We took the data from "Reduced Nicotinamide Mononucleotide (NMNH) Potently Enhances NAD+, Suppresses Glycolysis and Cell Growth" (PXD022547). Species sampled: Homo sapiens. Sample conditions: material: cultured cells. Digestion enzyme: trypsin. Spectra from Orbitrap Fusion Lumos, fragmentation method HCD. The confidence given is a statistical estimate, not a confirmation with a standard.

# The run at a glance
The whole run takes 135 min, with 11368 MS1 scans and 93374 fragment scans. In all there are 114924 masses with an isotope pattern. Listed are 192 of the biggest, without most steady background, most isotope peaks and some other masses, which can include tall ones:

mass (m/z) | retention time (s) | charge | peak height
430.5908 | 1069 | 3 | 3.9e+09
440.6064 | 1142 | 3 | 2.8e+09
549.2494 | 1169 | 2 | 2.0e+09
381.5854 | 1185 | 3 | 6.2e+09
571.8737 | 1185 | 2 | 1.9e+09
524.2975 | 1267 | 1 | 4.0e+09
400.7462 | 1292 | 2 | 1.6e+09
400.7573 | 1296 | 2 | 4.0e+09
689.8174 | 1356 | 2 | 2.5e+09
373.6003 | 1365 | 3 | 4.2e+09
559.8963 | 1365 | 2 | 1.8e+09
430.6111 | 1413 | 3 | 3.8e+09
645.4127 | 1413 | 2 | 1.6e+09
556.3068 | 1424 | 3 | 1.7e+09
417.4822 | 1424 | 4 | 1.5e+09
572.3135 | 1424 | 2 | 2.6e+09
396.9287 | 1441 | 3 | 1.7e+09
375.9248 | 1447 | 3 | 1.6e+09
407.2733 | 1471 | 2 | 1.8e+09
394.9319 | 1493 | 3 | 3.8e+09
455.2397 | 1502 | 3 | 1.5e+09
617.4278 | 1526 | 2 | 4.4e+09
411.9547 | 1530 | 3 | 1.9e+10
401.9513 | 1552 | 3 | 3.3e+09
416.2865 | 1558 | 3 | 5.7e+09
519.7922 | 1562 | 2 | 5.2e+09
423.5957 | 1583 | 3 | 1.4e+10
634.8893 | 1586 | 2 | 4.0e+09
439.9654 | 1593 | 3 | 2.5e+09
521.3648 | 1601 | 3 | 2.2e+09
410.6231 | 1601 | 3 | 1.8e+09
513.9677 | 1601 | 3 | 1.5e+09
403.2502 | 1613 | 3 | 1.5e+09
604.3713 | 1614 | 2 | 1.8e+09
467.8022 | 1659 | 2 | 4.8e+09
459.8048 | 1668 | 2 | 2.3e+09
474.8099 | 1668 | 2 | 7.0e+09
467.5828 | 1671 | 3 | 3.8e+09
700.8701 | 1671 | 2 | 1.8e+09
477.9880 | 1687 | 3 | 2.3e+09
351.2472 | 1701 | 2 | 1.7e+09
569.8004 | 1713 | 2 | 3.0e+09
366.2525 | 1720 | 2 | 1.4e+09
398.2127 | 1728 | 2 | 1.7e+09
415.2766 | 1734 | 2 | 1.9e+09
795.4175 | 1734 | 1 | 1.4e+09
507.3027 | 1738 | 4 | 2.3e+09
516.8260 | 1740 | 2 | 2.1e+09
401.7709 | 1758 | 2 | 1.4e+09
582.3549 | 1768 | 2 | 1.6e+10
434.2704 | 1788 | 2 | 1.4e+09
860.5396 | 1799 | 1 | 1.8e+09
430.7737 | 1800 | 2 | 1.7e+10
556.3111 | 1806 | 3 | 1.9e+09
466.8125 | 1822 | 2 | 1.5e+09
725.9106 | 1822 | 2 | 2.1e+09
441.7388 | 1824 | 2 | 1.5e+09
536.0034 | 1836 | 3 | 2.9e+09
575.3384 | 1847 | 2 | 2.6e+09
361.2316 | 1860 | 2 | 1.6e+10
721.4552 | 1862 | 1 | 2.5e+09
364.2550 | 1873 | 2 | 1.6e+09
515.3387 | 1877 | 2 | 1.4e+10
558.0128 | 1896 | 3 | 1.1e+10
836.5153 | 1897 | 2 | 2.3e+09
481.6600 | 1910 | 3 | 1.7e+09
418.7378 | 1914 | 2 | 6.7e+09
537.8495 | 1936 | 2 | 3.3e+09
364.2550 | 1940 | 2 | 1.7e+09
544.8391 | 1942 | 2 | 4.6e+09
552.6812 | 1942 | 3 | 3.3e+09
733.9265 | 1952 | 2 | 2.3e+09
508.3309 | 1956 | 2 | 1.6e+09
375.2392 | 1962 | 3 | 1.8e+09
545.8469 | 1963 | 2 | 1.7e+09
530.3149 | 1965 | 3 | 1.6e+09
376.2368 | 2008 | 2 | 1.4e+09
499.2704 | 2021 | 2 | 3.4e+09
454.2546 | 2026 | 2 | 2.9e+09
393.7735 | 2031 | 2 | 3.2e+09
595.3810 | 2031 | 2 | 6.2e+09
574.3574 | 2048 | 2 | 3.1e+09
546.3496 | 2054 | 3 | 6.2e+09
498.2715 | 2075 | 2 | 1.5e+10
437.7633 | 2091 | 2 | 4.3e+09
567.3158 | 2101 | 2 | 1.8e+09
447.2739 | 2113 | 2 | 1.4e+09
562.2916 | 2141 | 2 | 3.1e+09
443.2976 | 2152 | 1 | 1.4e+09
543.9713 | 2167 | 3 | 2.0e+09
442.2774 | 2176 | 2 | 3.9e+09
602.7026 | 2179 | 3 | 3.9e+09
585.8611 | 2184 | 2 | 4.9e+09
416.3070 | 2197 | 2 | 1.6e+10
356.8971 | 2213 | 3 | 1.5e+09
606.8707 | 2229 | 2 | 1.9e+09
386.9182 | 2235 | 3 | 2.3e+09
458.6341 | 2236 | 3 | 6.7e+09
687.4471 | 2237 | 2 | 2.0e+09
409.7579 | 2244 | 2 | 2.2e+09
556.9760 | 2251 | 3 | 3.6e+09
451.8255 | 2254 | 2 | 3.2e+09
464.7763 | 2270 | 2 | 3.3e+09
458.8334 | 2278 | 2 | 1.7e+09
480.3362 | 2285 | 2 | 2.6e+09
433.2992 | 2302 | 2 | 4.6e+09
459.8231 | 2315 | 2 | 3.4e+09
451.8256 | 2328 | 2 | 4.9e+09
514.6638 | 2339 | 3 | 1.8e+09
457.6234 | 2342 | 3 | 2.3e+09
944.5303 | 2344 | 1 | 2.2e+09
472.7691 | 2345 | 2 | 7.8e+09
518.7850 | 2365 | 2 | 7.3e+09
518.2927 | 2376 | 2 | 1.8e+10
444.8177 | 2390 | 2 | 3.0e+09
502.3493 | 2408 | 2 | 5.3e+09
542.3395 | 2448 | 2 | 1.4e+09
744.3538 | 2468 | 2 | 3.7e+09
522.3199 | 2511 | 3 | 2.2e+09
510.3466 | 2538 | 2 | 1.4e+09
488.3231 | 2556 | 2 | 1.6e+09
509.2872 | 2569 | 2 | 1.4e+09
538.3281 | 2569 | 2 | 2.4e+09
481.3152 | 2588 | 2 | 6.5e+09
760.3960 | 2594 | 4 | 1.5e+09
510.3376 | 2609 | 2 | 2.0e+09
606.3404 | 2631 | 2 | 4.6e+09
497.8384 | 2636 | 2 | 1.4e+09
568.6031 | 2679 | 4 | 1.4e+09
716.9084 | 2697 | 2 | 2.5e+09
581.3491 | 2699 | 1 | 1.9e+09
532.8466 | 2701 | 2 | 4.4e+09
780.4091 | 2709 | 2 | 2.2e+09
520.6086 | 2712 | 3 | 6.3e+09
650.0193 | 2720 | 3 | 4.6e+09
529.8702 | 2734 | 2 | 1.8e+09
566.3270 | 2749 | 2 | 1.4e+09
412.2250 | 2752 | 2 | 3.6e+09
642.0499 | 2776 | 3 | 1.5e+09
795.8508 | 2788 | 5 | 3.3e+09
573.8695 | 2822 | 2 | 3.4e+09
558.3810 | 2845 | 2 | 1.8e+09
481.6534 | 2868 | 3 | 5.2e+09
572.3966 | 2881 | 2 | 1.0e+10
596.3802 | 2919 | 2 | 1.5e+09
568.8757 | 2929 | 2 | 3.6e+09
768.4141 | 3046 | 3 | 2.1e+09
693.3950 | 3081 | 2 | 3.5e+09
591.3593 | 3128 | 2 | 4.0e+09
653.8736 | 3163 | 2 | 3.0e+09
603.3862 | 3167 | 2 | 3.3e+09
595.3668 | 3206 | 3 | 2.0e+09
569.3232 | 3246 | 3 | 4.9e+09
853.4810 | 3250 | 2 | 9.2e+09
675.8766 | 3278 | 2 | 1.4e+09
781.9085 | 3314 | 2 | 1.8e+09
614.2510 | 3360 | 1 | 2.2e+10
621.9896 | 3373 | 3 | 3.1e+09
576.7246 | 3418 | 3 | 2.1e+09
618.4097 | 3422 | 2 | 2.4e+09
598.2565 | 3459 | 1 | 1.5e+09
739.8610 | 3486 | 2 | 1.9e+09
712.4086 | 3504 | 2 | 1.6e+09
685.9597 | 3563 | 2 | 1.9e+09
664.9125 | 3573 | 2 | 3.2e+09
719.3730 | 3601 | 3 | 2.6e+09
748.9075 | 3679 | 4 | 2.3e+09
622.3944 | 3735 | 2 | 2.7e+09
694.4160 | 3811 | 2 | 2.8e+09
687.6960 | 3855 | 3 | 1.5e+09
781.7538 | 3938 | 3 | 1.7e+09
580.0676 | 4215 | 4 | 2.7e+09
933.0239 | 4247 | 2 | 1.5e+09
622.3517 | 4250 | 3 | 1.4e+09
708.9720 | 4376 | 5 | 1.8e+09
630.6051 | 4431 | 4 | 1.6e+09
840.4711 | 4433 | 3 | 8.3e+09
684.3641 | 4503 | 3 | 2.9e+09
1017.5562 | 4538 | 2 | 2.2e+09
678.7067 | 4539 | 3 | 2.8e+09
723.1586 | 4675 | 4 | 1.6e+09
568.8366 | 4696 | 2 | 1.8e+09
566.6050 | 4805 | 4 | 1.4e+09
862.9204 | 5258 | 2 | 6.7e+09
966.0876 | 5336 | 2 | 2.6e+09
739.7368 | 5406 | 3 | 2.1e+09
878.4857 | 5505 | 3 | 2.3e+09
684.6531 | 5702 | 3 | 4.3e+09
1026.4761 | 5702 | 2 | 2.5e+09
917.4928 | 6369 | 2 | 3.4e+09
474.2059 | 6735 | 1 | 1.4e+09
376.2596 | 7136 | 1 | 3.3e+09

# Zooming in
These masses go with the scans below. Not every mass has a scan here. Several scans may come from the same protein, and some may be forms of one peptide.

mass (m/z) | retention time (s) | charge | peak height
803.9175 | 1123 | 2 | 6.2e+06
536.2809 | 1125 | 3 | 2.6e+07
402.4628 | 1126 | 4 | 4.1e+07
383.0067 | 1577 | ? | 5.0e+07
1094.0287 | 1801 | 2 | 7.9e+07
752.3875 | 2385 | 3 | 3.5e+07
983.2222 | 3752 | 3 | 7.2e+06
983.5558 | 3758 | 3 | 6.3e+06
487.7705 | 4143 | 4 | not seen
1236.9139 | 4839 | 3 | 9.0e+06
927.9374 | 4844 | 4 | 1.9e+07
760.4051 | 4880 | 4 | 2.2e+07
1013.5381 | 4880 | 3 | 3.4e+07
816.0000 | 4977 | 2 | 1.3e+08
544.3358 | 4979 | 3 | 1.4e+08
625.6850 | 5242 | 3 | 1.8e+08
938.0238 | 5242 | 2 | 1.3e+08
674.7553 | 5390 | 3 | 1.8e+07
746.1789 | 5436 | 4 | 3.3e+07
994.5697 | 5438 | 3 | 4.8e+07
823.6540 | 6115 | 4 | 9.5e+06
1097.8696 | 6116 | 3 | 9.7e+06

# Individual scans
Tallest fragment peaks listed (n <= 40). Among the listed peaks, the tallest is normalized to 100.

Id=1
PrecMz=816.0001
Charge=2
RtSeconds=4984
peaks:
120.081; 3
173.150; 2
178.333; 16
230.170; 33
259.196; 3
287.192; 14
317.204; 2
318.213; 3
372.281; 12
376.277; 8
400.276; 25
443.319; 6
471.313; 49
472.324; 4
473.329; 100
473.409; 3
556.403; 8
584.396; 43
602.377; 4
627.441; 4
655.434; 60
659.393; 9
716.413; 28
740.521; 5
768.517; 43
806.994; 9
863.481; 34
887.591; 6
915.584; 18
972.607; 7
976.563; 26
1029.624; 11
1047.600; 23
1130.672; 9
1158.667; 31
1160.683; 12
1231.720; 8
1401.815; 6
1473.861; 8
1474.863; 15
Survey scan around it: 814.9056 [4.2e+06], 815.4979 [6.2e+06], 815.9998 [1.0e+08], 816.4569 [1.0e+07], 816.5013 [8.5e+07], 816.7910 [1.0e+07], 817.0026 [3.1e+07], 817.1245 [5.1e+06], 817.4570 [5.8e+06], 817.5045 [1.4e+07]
Interpreted peaks: y1 at 376.28 | y2 at 473.33 | y3 at 602.38 | y4 at 659.39 | y5 at 716.41 | y6 at 863.48 | y7 at 976.56 | y8 at 1047.60 | y9 at 1160.68 | y10 at 1231.72 | b1 at 287.19 | b2 at 400.28 | b3 at 471.31 | b4 at 584.40 | b5 at 655.43 | b6 at 768.52 | b7 at 915.58 | b8 at 972.61 | b9 at 1029.62 | b10 at 1158.67 | a1 at 259.20 | a2 at 372.28 | a3 at 443.32 | a4 at 556.40 | a5 at 627.44 | a6 at 740.52 | a7 at 887.59 | a10 at 1130.67 | prec-H2O++ at 806.99 | F immonium at 120.08 | cleaved tag at 230.17
Shortlist:
1. [TMT6plex]-GLALALFGGEPK[TMT6plex], high, 99%

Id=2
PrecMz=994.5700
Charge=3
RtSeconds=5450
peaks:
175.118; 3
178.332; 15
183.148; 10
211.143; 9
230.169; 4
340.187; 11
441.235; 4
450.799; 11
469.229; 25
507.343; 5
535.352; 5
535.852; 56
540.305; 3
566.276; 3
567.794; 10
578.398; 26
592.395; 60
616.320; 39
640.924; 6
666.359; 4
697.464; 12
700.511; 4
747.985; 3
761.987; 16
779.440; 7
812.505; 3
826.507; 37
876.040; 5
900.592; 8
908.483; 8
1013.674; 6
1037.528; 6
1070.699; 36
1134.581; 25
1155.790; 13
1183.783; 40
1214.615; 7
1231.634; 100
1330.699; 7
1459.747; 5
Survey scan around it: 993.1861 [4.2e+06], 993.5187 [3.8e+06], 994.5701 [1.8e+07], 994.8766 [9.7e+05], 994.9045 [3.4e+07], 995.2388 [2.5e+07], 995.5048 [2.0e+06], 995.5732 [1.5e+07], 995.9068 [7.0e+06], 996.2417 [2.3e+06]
Interpreted peaks: y1 at 175.12 | y5 at 666.36 | y6 at 779.44 | y7 at 908.48 | y8 at 1037.53 | y9 at 1134.58 | y9++ at 567.79 | y10 at 1231.63 | y10++ at 616.32 | y11 at 1330.70 | y12 at 1459.75 | b2 at 700.51 | b4 at 900.59 | b4++ at 450.80 | b5 at 1013.67 | b5++ at 507.34 | b6 at 1070.70 | b6++ at 535.85 | b7 at 1183.78 | b7++ at 592.40 | b8++ at 640.92 | b9++ at 697.46 | b10++ at 761.99 | b11++ at 826.51 | b12++ at 876.04 | y10-NH3 at 1214.62 | a7 at 1155.79 | int(IP-CO) at 183.15 | int(IP) at 211.14 | int(PLE) at 340.19 | int(PLEE) at 469.23 | cleaved tag at 230.17
Shortlist:
1. [TMT6plex]-LK[TMT6plex]AELGIPLEEVPPEEINYLTR, high, 99%

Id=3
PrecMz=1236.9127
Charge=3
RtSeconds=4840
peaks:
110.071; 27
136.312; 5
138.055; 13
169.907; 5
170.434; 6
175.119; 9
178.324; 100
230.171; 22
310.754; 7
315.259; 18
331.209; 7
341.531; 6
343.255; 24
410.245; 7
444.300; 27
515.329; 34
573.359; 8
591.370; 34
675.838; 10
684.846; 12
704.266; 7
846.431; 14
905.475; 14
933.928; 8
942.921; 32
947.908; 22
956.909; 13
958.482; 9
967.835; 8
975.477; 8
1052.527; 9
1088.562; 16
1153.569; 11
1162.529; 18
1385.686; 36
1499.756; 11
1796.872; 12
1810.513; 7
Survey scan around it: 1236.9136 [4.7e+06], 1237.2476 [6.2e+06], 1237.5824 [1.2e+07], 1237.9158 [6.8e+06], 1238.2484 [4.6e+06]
Interpreted peaks: y1 at 175.12 | y3 at 331.21 | y5 at 515.33 | y8 at 846.43 | y9 at 975.48 | y10 at 1088.56 | y13 at 1385.69 | y14 at 1499.76 | y17 at 1796.87 | b1 at 343.26 | b2 at 444.30 | b3 at 591.37 | b6 at 905.48 | b7 at 1052.53 | b8 at 1153.57 | b14++ at 956.91 | b18++ at 1162.53 | y13-NH3++ at 684.85 | y18-H2O++ at 958.48 | b3-H2O at 573.36 | b14-H2O++ at 947.91 | a1 at 315.26 | H immonium at 110.07 | cleaved tag at 230.17
Shortlist:
1. [TMT6plex]-ITFPGC[Carbamidomethyl]FTNTC[Carbamidomethyl]C[Carbamidomethyl]SHPLSNPAELEESDALGVR, high, 99%

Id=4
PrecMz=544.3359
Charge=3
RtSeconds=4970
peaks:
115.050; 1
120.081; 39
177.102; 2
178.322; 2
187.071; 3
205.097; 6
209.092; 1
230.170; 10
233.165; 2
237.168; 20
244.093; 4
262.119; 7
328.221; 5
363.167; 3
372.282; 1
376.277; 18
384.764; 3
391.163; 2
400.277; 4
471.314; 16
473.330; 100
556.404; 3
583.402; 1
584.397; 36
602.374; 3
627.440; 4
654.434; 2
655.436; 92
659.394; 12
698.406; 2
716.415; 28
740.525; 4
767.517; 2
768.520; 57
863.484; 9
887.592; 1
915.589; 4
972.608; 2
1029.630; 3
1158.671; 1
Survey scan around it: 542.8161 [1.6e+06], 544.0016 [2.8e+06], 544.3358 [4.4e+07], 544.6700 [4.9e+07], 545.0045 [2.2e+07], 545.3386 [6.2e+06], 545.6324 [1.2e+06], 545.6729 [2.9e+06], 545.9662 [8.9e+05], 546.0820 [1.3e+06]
Same neutral mass as scan 1, in a different charge state and at about the same time. Shared peaks include that scan's b9, b10, y1, y2, y3, y4, y5 and y6.
Interpreted peaks: y1 at 376.28 | y2 at 473.33 | y2++ at 237.17 | y3 at 602.37 | y4 at 659.39 | y5 at 716.42 | y6 at 863.48 | b2 at 400.28 | b3 at 471.31 | b4 at 584.40 | b5 at 655.44 | b6 at 768.52 | b7 at 915.59 | b8 at 972.61 | b9 at 1029.63 | b10 at 1158.67 | y5-H2O at 698.41 | a2 at 372.28 | a4 at 556.40 | a5 at 627.44 | a6 at 740.53 | a7 at 887.59 | int(GG) at 115.05 | int(FG-CO) at 177.10 | int(GE) at 187.07 | int(FG) at 205.10 | int(GGE) at 244.09 | int(FGG) at 262.12 | int(FGGE) at 391.16 | F immonium at 120.08 | cleaved tag at 230.17
Shortlist:
1. [TMT6plex]-GLALALFGGEPK[TMT6plex], high, 99%

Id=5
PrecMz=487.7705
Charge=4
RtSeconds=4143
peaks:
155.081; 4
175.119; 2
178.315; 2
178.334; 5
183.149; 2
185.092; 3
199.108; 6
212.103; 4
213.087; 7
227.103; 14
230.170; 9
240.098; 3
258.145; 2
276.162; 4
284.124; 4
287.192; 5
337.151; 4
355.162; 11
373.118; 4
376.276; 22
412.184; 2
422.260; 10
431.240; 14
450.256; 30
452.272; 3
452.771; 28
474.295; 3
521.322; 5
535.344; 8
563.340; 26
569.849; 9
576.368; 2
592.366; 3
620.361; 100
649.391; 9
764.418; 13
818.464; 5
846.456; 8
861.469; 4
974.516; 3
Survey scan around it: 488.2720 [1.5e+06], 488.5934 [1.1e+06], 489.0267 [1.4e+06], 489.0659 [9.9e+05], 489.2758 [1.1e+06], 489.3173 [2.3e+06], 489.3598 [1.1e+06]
Interpreted peaks: y1 at 376.28 | y3 at 649.39 | y4 at 764.42 | y5 at 861.47 | y5++ at 431.24 | b1 at 287.19 | b2 at 450.26 | b3 at 563.34 | b4 at 620.36 | b6 at 846.46 | b7 at 974.52 | a2 at 422.26 | a3 at 535.34 | a4 at 592.37 | a6 at 818.46 | int(GP) at 155.08 | int(PD-CO) at 185.09 | int(PE-CO) at 199.11 | int(PD) at 213.09 | int(PE) at 227.10 | int(GPE) at 284.12 | int(PEQ-H2O) at 337.15 | int(PEQ) at 355.16 | int(PDC[Carbamidomethyl]) at 373.12 | int(GPEQ) at 412.18 | cleaved tag at 230.17
Shortlist:
1. [TMT6plex]-GYLGPEQLPDC[Carbamidomethyl]LK[TMT6plex], high, 99%

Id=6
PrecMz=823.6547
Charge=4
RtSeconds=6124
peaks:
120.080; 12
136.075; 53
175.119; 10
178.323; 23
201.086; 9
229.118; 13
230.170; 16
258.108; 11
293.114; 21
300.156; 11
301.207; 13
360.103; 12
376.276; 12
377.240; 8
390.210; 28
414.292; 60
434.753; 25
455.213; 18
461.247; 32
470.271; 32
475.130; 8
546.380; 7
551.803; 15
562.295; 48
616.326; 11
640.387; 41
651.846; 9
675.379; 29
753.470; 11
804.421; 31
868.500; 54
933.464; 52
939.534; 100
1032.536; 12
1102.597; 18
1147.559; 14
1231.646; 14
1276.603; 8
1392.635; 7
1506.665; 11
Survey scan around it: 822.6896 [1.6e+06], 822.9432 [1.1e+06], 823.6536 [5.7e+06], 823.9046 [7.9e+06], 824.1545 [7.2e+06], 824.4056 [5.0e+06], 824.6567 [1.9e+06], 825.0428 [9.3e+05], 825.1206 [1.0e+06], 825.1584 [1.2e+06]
Interpreted peaks: y1 at 175.12 | y3 at 390.21 | y4 at 461.25 | y5 at 562.30 | y6 at 675.38 | y7 at 804.42 | y8 at 933.46 | y9 at 1032.54 | y10 at 1147.56 | y11 at 1276.60 | y13 at 1506.67 | b1 at 301.21 | b2 at 414.29 | b4 at 640.39 | b5 at 753.47 | b6 at 868.50 | b7 at 939.53 | b8 at 1102.60 | b9 at 1231.65 | int(EA) at 201.09 | int(LD) at 229.12 | int(AEG) at 258.11 | int(YE) at 293.11 | int(LDA) at 300.16 | int(DDE) at 360.10 | int(PELD) at 455.21 | int(DDED) at 475.13 | Y immonium at 136.08 | cleaved tag at 230.17
Shortlist:
1. [TMT6plex]-AIPELDAYEAEGLALDDEDVEELTASQR, high, 99%

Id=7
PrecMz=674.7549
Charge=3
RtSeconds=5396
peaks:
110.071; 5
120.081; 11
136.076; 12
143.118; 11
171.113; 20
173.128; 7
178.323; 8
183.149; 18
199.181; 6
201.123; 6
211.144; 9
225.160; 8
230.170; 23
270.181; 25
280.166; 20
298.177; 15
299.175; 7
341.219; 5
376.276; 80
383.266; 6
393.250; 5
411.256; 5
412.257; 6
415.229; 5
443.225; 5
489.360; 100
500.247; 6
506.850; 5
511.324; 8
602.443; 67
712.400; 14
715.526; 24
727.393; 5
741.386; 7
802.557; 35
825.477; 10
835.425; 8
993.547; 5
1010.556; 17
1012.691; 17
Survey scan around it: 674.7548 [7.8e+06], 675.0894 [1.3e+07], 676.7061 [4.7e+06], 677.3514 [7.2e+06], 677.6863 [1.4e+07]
Interpreted peaks: y1 at 376.28 | y2 at 489.36 | y3 at 602.44 | y4 at 715.53 | y5 at 802.56 | y7 at 1012.69 | y7++ at 506.85 | b2 at 171.11 | b3 at 270.18 | b4 at 383.27 | b6 at 511.32 | b9 at 712.40 | b10 at 825.48 | b12 at 1010.56 | b12-NH3 at 993.55 | a2 at 143.12 | int(LS-CO) at 173.13 | int(PL-CO) at 183.15 | int(LS) at 201.12 | int(PL) at 211.14 | int(PLS-H2O) at 280.17 | int(PLS) at 298.18 | int(AVLG) at 341.22 | cleaved tag at 230.17
Shortlist:
1. VAVLGASGGIGQPLSLLLK[TMT6plex], high, 99%

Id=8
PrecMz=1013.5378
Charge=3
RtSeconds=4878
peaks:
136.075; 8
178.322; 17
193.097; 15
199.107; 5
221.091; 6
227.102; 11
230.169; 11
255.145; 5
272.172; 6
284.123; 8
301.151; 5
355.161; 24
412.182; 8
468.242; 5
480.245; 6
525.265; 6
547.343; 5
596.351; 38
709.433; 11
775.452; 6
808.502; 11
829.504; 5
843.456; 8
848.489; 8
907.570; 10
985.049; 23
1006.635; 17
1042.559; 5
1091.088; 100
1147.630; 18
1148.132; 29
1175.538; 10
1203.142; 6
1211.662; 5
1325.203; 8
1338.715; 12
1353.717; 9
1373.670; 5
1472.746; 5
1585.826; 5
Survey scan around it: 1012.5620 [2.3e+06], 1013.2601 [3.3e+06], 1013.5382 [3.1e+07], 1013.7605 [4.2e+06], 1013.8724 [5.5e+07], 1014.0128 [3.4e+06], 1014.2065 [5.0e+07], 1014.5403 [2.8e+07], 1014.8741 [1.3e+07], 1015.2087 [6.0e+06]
Interpreted peaks: y2 at 272.17 | y6 at 596.35 | y7 at 709.43 | y8 at 808.50 | y9 at 907.57 | y10 at 1006.64 | y13 at 1338.72 | y14++ at 848.49 | y16++ at 985.05 | y17++ at 1042.56 | y18++ at 1091.09 | y19++ at 1147.63 | y20++ at 1211.66 | b2 at 221.09 | y2-NH3 at 255.15 | y20-NH3++ at 1203.14 | a2 at 193.10 | int(PE-CO) at 199.11 | int(PE) at 227.10 | int(GPE) at 284.12 | int(PEQ) at 355.16 | int(GPEQ) at 412.18 | int(PEQL) at 468.24 | int(PDC[Carbamidomethyl]LK[TMT6plex]) at 843.46 | Y immonium at 136.08 | cleaved tag at 230.17 | y19++ isotope at 1148.13
Shortlist:
1. GYLGPEQLPDC[Carbamidomethyl]LK[TMT6plex]GC[Carbamidomethyl]DVVVIPAGVPR, high, 99%

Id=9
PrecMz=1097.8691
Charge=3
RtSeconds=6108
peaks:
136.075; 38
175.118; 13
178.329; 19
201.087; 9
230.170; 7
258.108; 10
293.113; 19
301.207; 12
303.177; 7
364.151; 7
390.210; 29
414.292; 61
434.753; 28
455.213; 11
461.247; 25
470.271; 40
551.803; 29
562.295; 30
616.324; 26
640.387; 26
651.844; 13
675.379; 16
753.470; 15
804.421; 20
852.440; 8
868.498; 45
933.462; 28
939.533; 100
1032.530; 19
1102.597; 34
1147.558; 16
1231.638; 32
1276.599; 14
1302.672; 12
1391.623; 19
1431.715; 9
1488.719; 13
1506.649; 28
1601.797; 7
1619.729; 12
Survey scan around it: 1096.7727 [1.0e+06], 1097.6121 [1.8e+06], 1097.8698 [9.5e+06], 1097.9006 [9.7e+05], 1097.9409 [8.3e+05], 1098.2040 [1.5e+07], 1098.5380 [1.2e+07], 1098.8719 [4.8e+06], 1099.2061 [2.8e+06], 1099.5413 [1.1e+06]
Same neutral mass as scan 6, in a different charge state and at about the same time. Recurring here: that scan's y5, y6, y7, y8, y9, y10, y11 and y13.
Interpreted peaks: y1 at 175.12 | y2 at 303.18 | y3 at 390.21 | y4 at 461.25 | y5 at 562.30 | y6 at 675.38 | y7 at 804.42 | y8 at 933.46 | y9 at 1032.53 | y10 at 1147.56 | y11 at 1276.60 | y12 at 1391.62 | y13 at 1506.65 | y14 at 1619.73 | b1 at 301.21 | b2 at 414.29 | b4 at 640.39 | b5 at 753.47 | b6 at 868.50 | b7 at 939.53 | b8 at 1102.60 | b9 at 1231.64 | b10 at 1302.67 | b11 at 1431.72 | int(EA) at 201.09 | int(AEG) at 258.11 | int(YE) at 293.11 | int(AYE) at 364.15 | int(PELD) at 455.21 | Y immonium at 136.08 | cleaved tag at 230.17
Shortlist:
1. [TMT6plex]-AIPELDAYEAEGLALDDEDVEELTASQR, high, 99%

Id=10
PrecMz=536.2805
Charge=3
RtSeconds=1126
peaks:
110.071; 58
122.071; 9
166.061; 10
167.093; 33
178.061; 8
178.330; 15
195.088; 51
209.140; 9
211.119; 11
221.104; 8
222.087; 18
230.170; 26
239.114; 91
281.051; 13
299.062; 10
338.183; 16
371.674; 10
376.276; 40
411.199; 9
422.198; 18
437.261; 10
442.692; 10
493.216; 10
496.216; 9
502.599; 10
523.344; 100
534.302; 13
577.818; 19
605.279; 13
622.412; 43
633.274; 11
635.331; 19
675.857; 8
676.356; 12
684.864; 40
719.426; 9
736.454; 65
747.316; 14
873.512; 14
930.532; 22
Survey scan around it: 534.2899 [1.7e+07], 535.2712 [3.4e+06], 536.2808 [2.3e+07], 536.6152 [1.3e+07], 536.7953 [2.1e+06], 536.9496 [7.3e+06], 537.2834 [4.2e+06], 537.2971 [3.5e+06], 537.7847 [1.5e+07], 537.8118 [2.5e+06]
Interpreted peaks: y1 at 376.28 | y2 at 523.34 | y3 at 622.41 | y4 at 736.45 | y5 at 873.51 | y5++ at 437.26 | y6 at 930.53 | y7++ at 534.30 | y8++ at 577.82 | y9++ at 635.33 | y10++ at 684.86 | y11+++ at 502.60 | b2 at 239.11 | b3 at 338.18 | b9++ at 493.22 | y4-NH3 at 719.43 | y10-H2O++ at 675.86 | y10-NH3++ at 676.36 | b2-H2O at 221.10 | a2 at 211.12 | int(HG-CO) at 167.09 | int(HG) at 195.09 | H immonium at 110.07 | cleaved tag at 230.17
Shortlist:
1. THVDSHGHNVFK[TMT6plex], high, 99%

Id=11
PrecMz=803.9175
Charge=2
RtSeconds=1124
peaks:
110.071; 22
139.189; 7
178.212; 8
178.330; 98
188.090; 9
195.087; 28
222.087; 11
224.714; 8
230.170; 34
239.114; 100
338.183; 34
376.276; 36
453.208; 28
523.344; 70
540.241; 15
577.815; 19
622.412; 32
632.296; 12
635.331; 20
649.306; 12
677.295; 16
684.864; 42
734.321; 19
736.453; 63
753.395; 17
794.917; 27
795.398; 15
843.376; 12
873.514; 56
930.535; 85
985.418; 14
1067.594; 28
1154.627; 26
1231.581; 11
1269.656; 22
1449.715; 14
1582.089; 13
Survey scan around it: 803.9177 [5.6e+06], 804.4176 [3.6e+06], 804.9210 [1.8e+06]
Same neutral mass as scan 10, at another charge and at about the same time. Shared peaks include scan 10's y2, y3, y4, y5, y6, y8++, y9++ and y10++.
Interpreted peaks: y1 at 376.28 | y2 at 523.34 | y3 at 622.41 | y4 at 736.45 | y5 at 873.51 | y6 at 930.54 | y7 at 1067.59 | y8 at 1154.63 | y8++ at 577.82 | y9 at 1269.66 | y9++ at 635.33 | y10++ at 684.86 | y11++ at 753.40 | b2 at 239.11 | b3 at 338.18 | b4 at 453.21 | b5 at 540.24 | b6 at 677.30 | b7 at 734.32 | b9 at 985.42 | a6 at 649.31 | prec-H2O++ at 794.92 | prec-NH3++ at 795.40 | int(HG) at 195.09 | H immonium at 110.07 | cleaved tag at 230.17
Shortlist:
1. THVDSHGHNVFK[TMT6plex], high, 99%

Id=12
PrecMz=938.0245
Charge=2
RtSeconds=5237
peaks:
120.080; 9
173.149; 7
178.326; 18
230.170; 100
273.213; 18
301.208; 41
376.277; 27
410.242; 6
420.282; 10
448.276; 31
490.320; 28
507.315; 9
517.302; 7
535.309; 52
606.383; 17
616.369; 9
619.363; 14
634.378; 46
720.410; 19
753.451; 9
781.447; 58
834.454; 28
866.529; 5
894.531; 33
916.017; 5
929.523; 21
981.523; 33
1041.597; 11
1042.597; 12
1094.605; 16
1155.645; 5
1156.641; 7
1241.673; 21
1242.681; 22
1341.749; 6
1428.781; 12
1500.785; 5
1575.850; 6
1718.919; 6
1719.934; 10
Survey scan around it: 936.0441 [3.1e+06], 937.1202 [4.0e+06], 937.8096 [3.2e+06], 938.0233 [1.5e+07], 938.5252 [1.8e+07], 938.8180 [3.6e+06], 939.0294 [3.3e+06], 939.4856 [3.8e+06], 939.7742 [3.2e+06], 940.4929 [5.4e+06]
Interpreted peaks: y1 at 376.28 | y2 at 490.32 | y3 at 619.36 | y4 at 720.41 | y5 at 834.45 | y6 at 981.52 | y7 at 1094.61 | y8 at 1241.67 | b1 at 301.21 | b2 at 448.28 | b3 at 535.31 | b4 at 634.38 | b5 at 781.45 | b6 at 894.53 | b7 at 1041.60 | b8 at 1155.65 | b3-H2O at 517.30 | b4-H2O at 616.37 | a1 at 273.21 | a2 at 420.28 | a3 at 507.32 | a4 at 606.38 | a5 at 753.45 | F immonium at 120.08 | cleaved tag at 230.17 | b7 isotope at 1042.60 | b8 isotope at 1156.64 | y8 isotope at 1242.68
Shortlist:
1. [TMT6plex]-AFSVFLFNTENK[TMT6plex], high, 99%

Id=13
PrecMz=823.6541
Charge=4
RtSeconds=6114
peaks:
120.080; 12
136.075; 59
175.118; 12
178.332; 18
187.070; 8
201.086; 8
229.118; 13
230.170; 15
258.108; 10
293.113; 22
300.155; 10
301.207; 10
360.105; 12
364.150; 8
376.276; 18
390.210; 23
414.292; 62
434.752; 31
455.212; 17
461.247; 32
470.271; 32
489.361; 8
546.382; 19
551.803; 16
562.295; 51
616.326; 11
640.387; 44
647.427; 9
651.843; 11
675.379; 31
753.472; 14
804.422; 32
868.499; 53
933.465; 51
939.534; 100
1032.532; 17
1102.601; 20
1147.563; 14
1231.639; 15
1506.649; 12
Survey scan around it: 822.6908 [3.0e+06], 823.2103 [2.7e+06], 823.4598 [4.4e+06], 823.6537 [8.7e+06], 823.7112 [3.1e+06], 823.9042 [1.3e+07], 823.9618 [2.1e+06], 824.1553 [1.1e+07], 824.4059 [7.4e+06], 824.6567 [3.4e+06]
Same neutral mass as scan 9, at another charge and at about the same time. Shared peaks include scan 9's y4, y5, y6, y7, y8, y9, y10 and y13.
Interpreted peaks: y1 at 175.12 | y3 at 390.21 | y4 at 461.25 | y5 at 562.30 | y6 at 675.38 | y7 at 804.42 | y8 at 933.47 | y9 at 1032.53 | y10 at 1147.56 | y13 at 1506.65 | b1 at 301.21 | b2 at 414.29 | b4 at 640.39 | b5 at 753.47 | b6 at 868.50 | b7 at 939.53 | b8 at 1102.60 | b9 at 1231.64 | int(DA) at 187.07 | int(EA) at 201.09 | int(LD) at 229.12 | int(AEG) at 258.11 | int(YE) at 293.11 | int(LDA) at 300.16 | int(DDE) at 360.11 | int(AYE) at 364.15 | int(PELD) at 455.21 | Y immonium at 136.08 | cleaved tag at 230.17
Shortlist:
1. [TMT6plex]-AIPELDAYEAEGLALDDEDVEELTASQR, high, 99%

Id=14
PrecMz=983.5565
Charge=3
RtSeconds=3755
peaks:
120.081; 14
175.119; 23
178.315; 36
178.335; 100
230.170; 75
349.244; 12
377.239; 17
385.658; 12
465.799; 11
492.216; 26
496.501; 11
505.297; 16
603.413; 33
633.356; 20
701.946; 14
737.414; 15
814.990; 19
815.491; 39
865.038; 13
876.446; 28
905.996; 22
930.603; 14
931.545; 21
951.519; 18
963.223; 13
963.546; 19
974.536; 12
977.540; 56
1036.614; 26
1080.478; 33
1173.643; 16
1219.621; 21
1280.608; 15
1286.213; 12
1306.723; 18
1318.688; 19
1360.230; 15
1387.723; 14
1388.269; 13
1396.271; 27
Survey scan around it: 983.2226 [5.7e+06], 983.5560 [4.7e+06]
Interpreted peaks: y1 at 175.12 | y3 at 603.41 | y6 at 930.60 | y6++ at 465.80 | y8++ at 701.95 | y10++ at 814.99 | b1 at 377.24 | b3 at 505.30 | b4 at 633.36 | b6 at 876.45 | b9 at 1219.62 | b10 at 1318.69 | b13++ at 951.52 | a1 at 349.24 | F immonium at 120.08 | cleaved tag at 230.17 | y10++ isotope at 815.49
Shortlist:
1. [TMT6plex]-FGAQQDTIEVPEK[TMT6plex]DLVDK[TMT6plex]AR via the M+2 peak, high, 99%

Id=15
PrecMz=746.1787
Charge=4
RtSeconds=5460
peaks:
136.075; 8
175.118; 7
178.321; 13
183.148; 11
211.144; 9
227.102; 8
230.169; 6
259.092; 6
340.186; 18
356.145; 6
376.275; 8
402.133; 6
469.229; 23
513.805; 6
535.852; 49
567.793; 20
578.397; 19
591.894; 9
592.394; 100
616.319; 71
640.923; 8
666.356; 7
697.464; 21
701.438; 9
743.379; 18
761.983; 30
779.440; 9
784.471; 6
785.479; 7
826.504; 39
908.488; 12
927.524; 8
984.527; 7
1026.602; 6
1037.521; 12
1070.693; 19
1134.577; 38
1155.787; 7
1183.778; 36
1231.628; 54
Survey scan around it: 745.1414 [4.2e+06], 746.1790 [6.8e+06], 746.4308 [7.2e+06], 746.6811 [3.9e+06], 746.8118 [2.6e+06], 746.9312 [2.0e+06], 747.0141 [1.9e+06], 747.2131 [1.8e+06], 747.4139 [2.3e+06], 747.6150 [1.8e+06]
Same neutral mass as scan 2, at another charge and at about the same time. Shared peaks include scan 2's y5, y6, y7, y8, y9, y9++, y10 and y10++.
Interpreted peaks: y1 at 175.12 | y5 at 666.36 | y6 at 779.44 | y7 at 908.49 | y8 at 1037.52 | y9 at 1134.58 | y9++ at 567.79 | y10 at 1231.63 | y10++ at 616.32 | b6 at 1070.69 | b6++ at 535.85 | b7 at 1183.78 | b7++ at 592.39 | b8++ at 640.92 | b9++ at 697.46 | b10++ at 761.98 | b11++ at 826.50 | a7 at 1155.79 | int(IP-CO) at 183.15 | int(IP) at 211.14 | int(PE) at 227.10 | int(EE) at 259.09 | int(PLE) at 340.19 | int(PEE) at 356.15 | int(PLEE) at 469.23 | Y immonium at 136.08 | cleaved tag at 230.17
Shortlist:
1. [TMT6plex]-LK[TMT6plex]AELGIPLEEVPPEEINYLTR, high, 99%

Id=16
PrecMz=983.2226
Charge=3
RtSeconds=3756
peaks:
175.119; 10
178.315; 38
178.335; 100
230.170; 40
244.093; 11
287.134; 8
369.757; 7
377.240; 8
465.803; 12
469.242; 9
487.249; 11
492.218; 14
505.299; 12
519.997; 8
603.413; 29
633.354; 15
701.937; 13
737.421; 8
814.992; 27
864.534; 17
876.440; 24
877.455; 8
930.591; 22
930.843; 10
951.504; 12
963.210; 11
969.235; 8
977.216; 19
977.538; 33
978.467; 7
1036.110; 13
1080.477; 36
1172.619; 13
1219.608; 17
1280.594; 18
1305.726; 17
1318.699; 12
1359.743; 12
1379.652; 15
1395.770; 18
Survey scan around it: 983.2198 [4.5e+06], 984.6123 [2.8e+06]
Interpreted peaks: y1 at 175.12 | y3 at 603.41 | y6 at 930.59 | y6++ at 465.80 | y8++ at 701.94 | y10++ at 814.99 | y11++ at 864.53 | y14++ at 1036.11 | b1 at 377.24 | b3 at 505.30 | b4 at 633.35 | b6 at 876.44 | b9 at 1219.61 | b10 at 1318.70 | b13++ at 951.50 | b17++ at 1172.62 | prec-NH3+++ at 977.22 | cleaved tag at 230.17
Shortlist:
1. [TMT6plex]-FGAQQDTIEVPEK[TMT6plex]DLVDK[TMT6plex]AR via the M+1 peak, high, 99%

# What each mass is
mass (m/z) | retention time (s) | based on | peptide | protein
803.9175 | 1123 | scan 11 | THVDSHGHNVFK[TMT6plex] | MCM2
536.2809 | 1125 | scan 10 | THVDSHGHNVFK[TMT6plex] | MCM2
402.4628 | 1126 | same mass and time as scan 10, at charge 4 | THVDSHGHNVFK[TMT6plex] | MCM2
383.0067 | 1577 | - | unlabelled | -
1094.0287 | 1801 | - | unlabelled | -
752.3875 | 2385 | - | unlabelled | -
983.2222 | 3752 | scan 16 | [TMT6plex]-FGAQQDTIEVPEK[TMT6plex]DLVDK[TMT6plex]AR via the M+1 peak | MCM2
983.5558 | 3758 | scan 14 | [TMT6plex]-FGAQQDTIEVPEK[TMT6plex]DLVDK[TMT6plex]AR via the M+2 peak | MCM2
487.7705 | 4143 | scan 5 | [TMT6plex]-GYLGPEQLPDC[Carbamidomethyl]LK[TMT6plex] | MDH2
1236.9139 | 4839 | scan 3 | [TMT6plex]-ITFPGC[Carbamidomethyl]FTNTC[Carbamidomethyl]C[Carbamidomethyl]SHPLSNPAELEESDALGVR | IDI1
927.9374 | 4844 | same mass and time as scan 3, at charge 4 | [TMT6plex]-ITFPGC[Carbamidomethyl]FTNTC[Carbamidomethyl]C[Carbamidomethyl]SHPLSNPAELEESDALGVR | IDI1
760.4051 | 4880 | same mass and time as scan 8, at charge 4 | GYLGPEQLPDC[Carbamidomethyl]LK[TMT6plex]GC[Carbamidomethyl]DVVVIPAGVPR | MDH2
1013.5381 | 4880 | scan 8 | GYLGPEQLPDC[Carbamidomethyl]LK[TMT6plex]GC[Carbamidomethyl]DVVVIPAGVPR | MDH2
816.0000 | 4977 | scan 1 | [TMT6plex]-GLALALFGGEPK[TMT6plex] | MCM2
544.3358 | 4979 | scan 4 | [TMT6plex]-GLALALFGGEPK[TMT6plex] | MCM2
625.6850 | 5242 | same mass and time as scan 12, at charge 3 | [TMT6plex]-AFSVFLFNTENK[TMT6plex] | IDI1
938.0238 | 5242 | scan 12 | [TMT6plex]-AFSVFLFNTENK[TMT6plex] | IDI1
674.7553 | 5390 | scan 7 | VAVLGASGGIGQPLSLLLK[TMT6plex] | MDH2
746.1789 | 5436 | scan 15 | [TMT6plex]-LK[TMT6plex]AELGIPLEEVPPEEINYLTR | IDI1
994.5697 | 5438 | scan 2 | [TMT6plex]-LK[TMT6plex]AELGIPLEEVPPEEINYLTR | IDI1
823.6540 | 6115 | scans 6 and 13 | [TMT6plex]-AIPELDAYEAEGLALDDEDVEELTASQR | MCM2
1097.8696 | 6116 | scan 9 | [TMT6plex]-AIPELDAYEAEGLALDDEDVEELTASQR | MCM2

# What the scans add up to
- Scans 1, 4, 6, 9, 10, 11, 13, 14 and 16: 4 peptides of DNA replication licensing factor MCM2 (MCM2, P49736). These scans cover residues 83-110, 205-216, 494-505 and 851-870 of its 904 residues.
- Scans 2, 3, 12 and 15: 3 peptides of Isopentenyl-diphosphate Delta-isomerase 1 (IDI1, Q13907). These scans cover residues 53-64, 75-105 and 112-133 of its 227 residues.
- Scans 5, 7 and 8: 3 peptides of Malate dehydrogenase, mitochondrial (MDH2, P40926). These scans cover residues 27-45 and 79-104 of its 338 residues.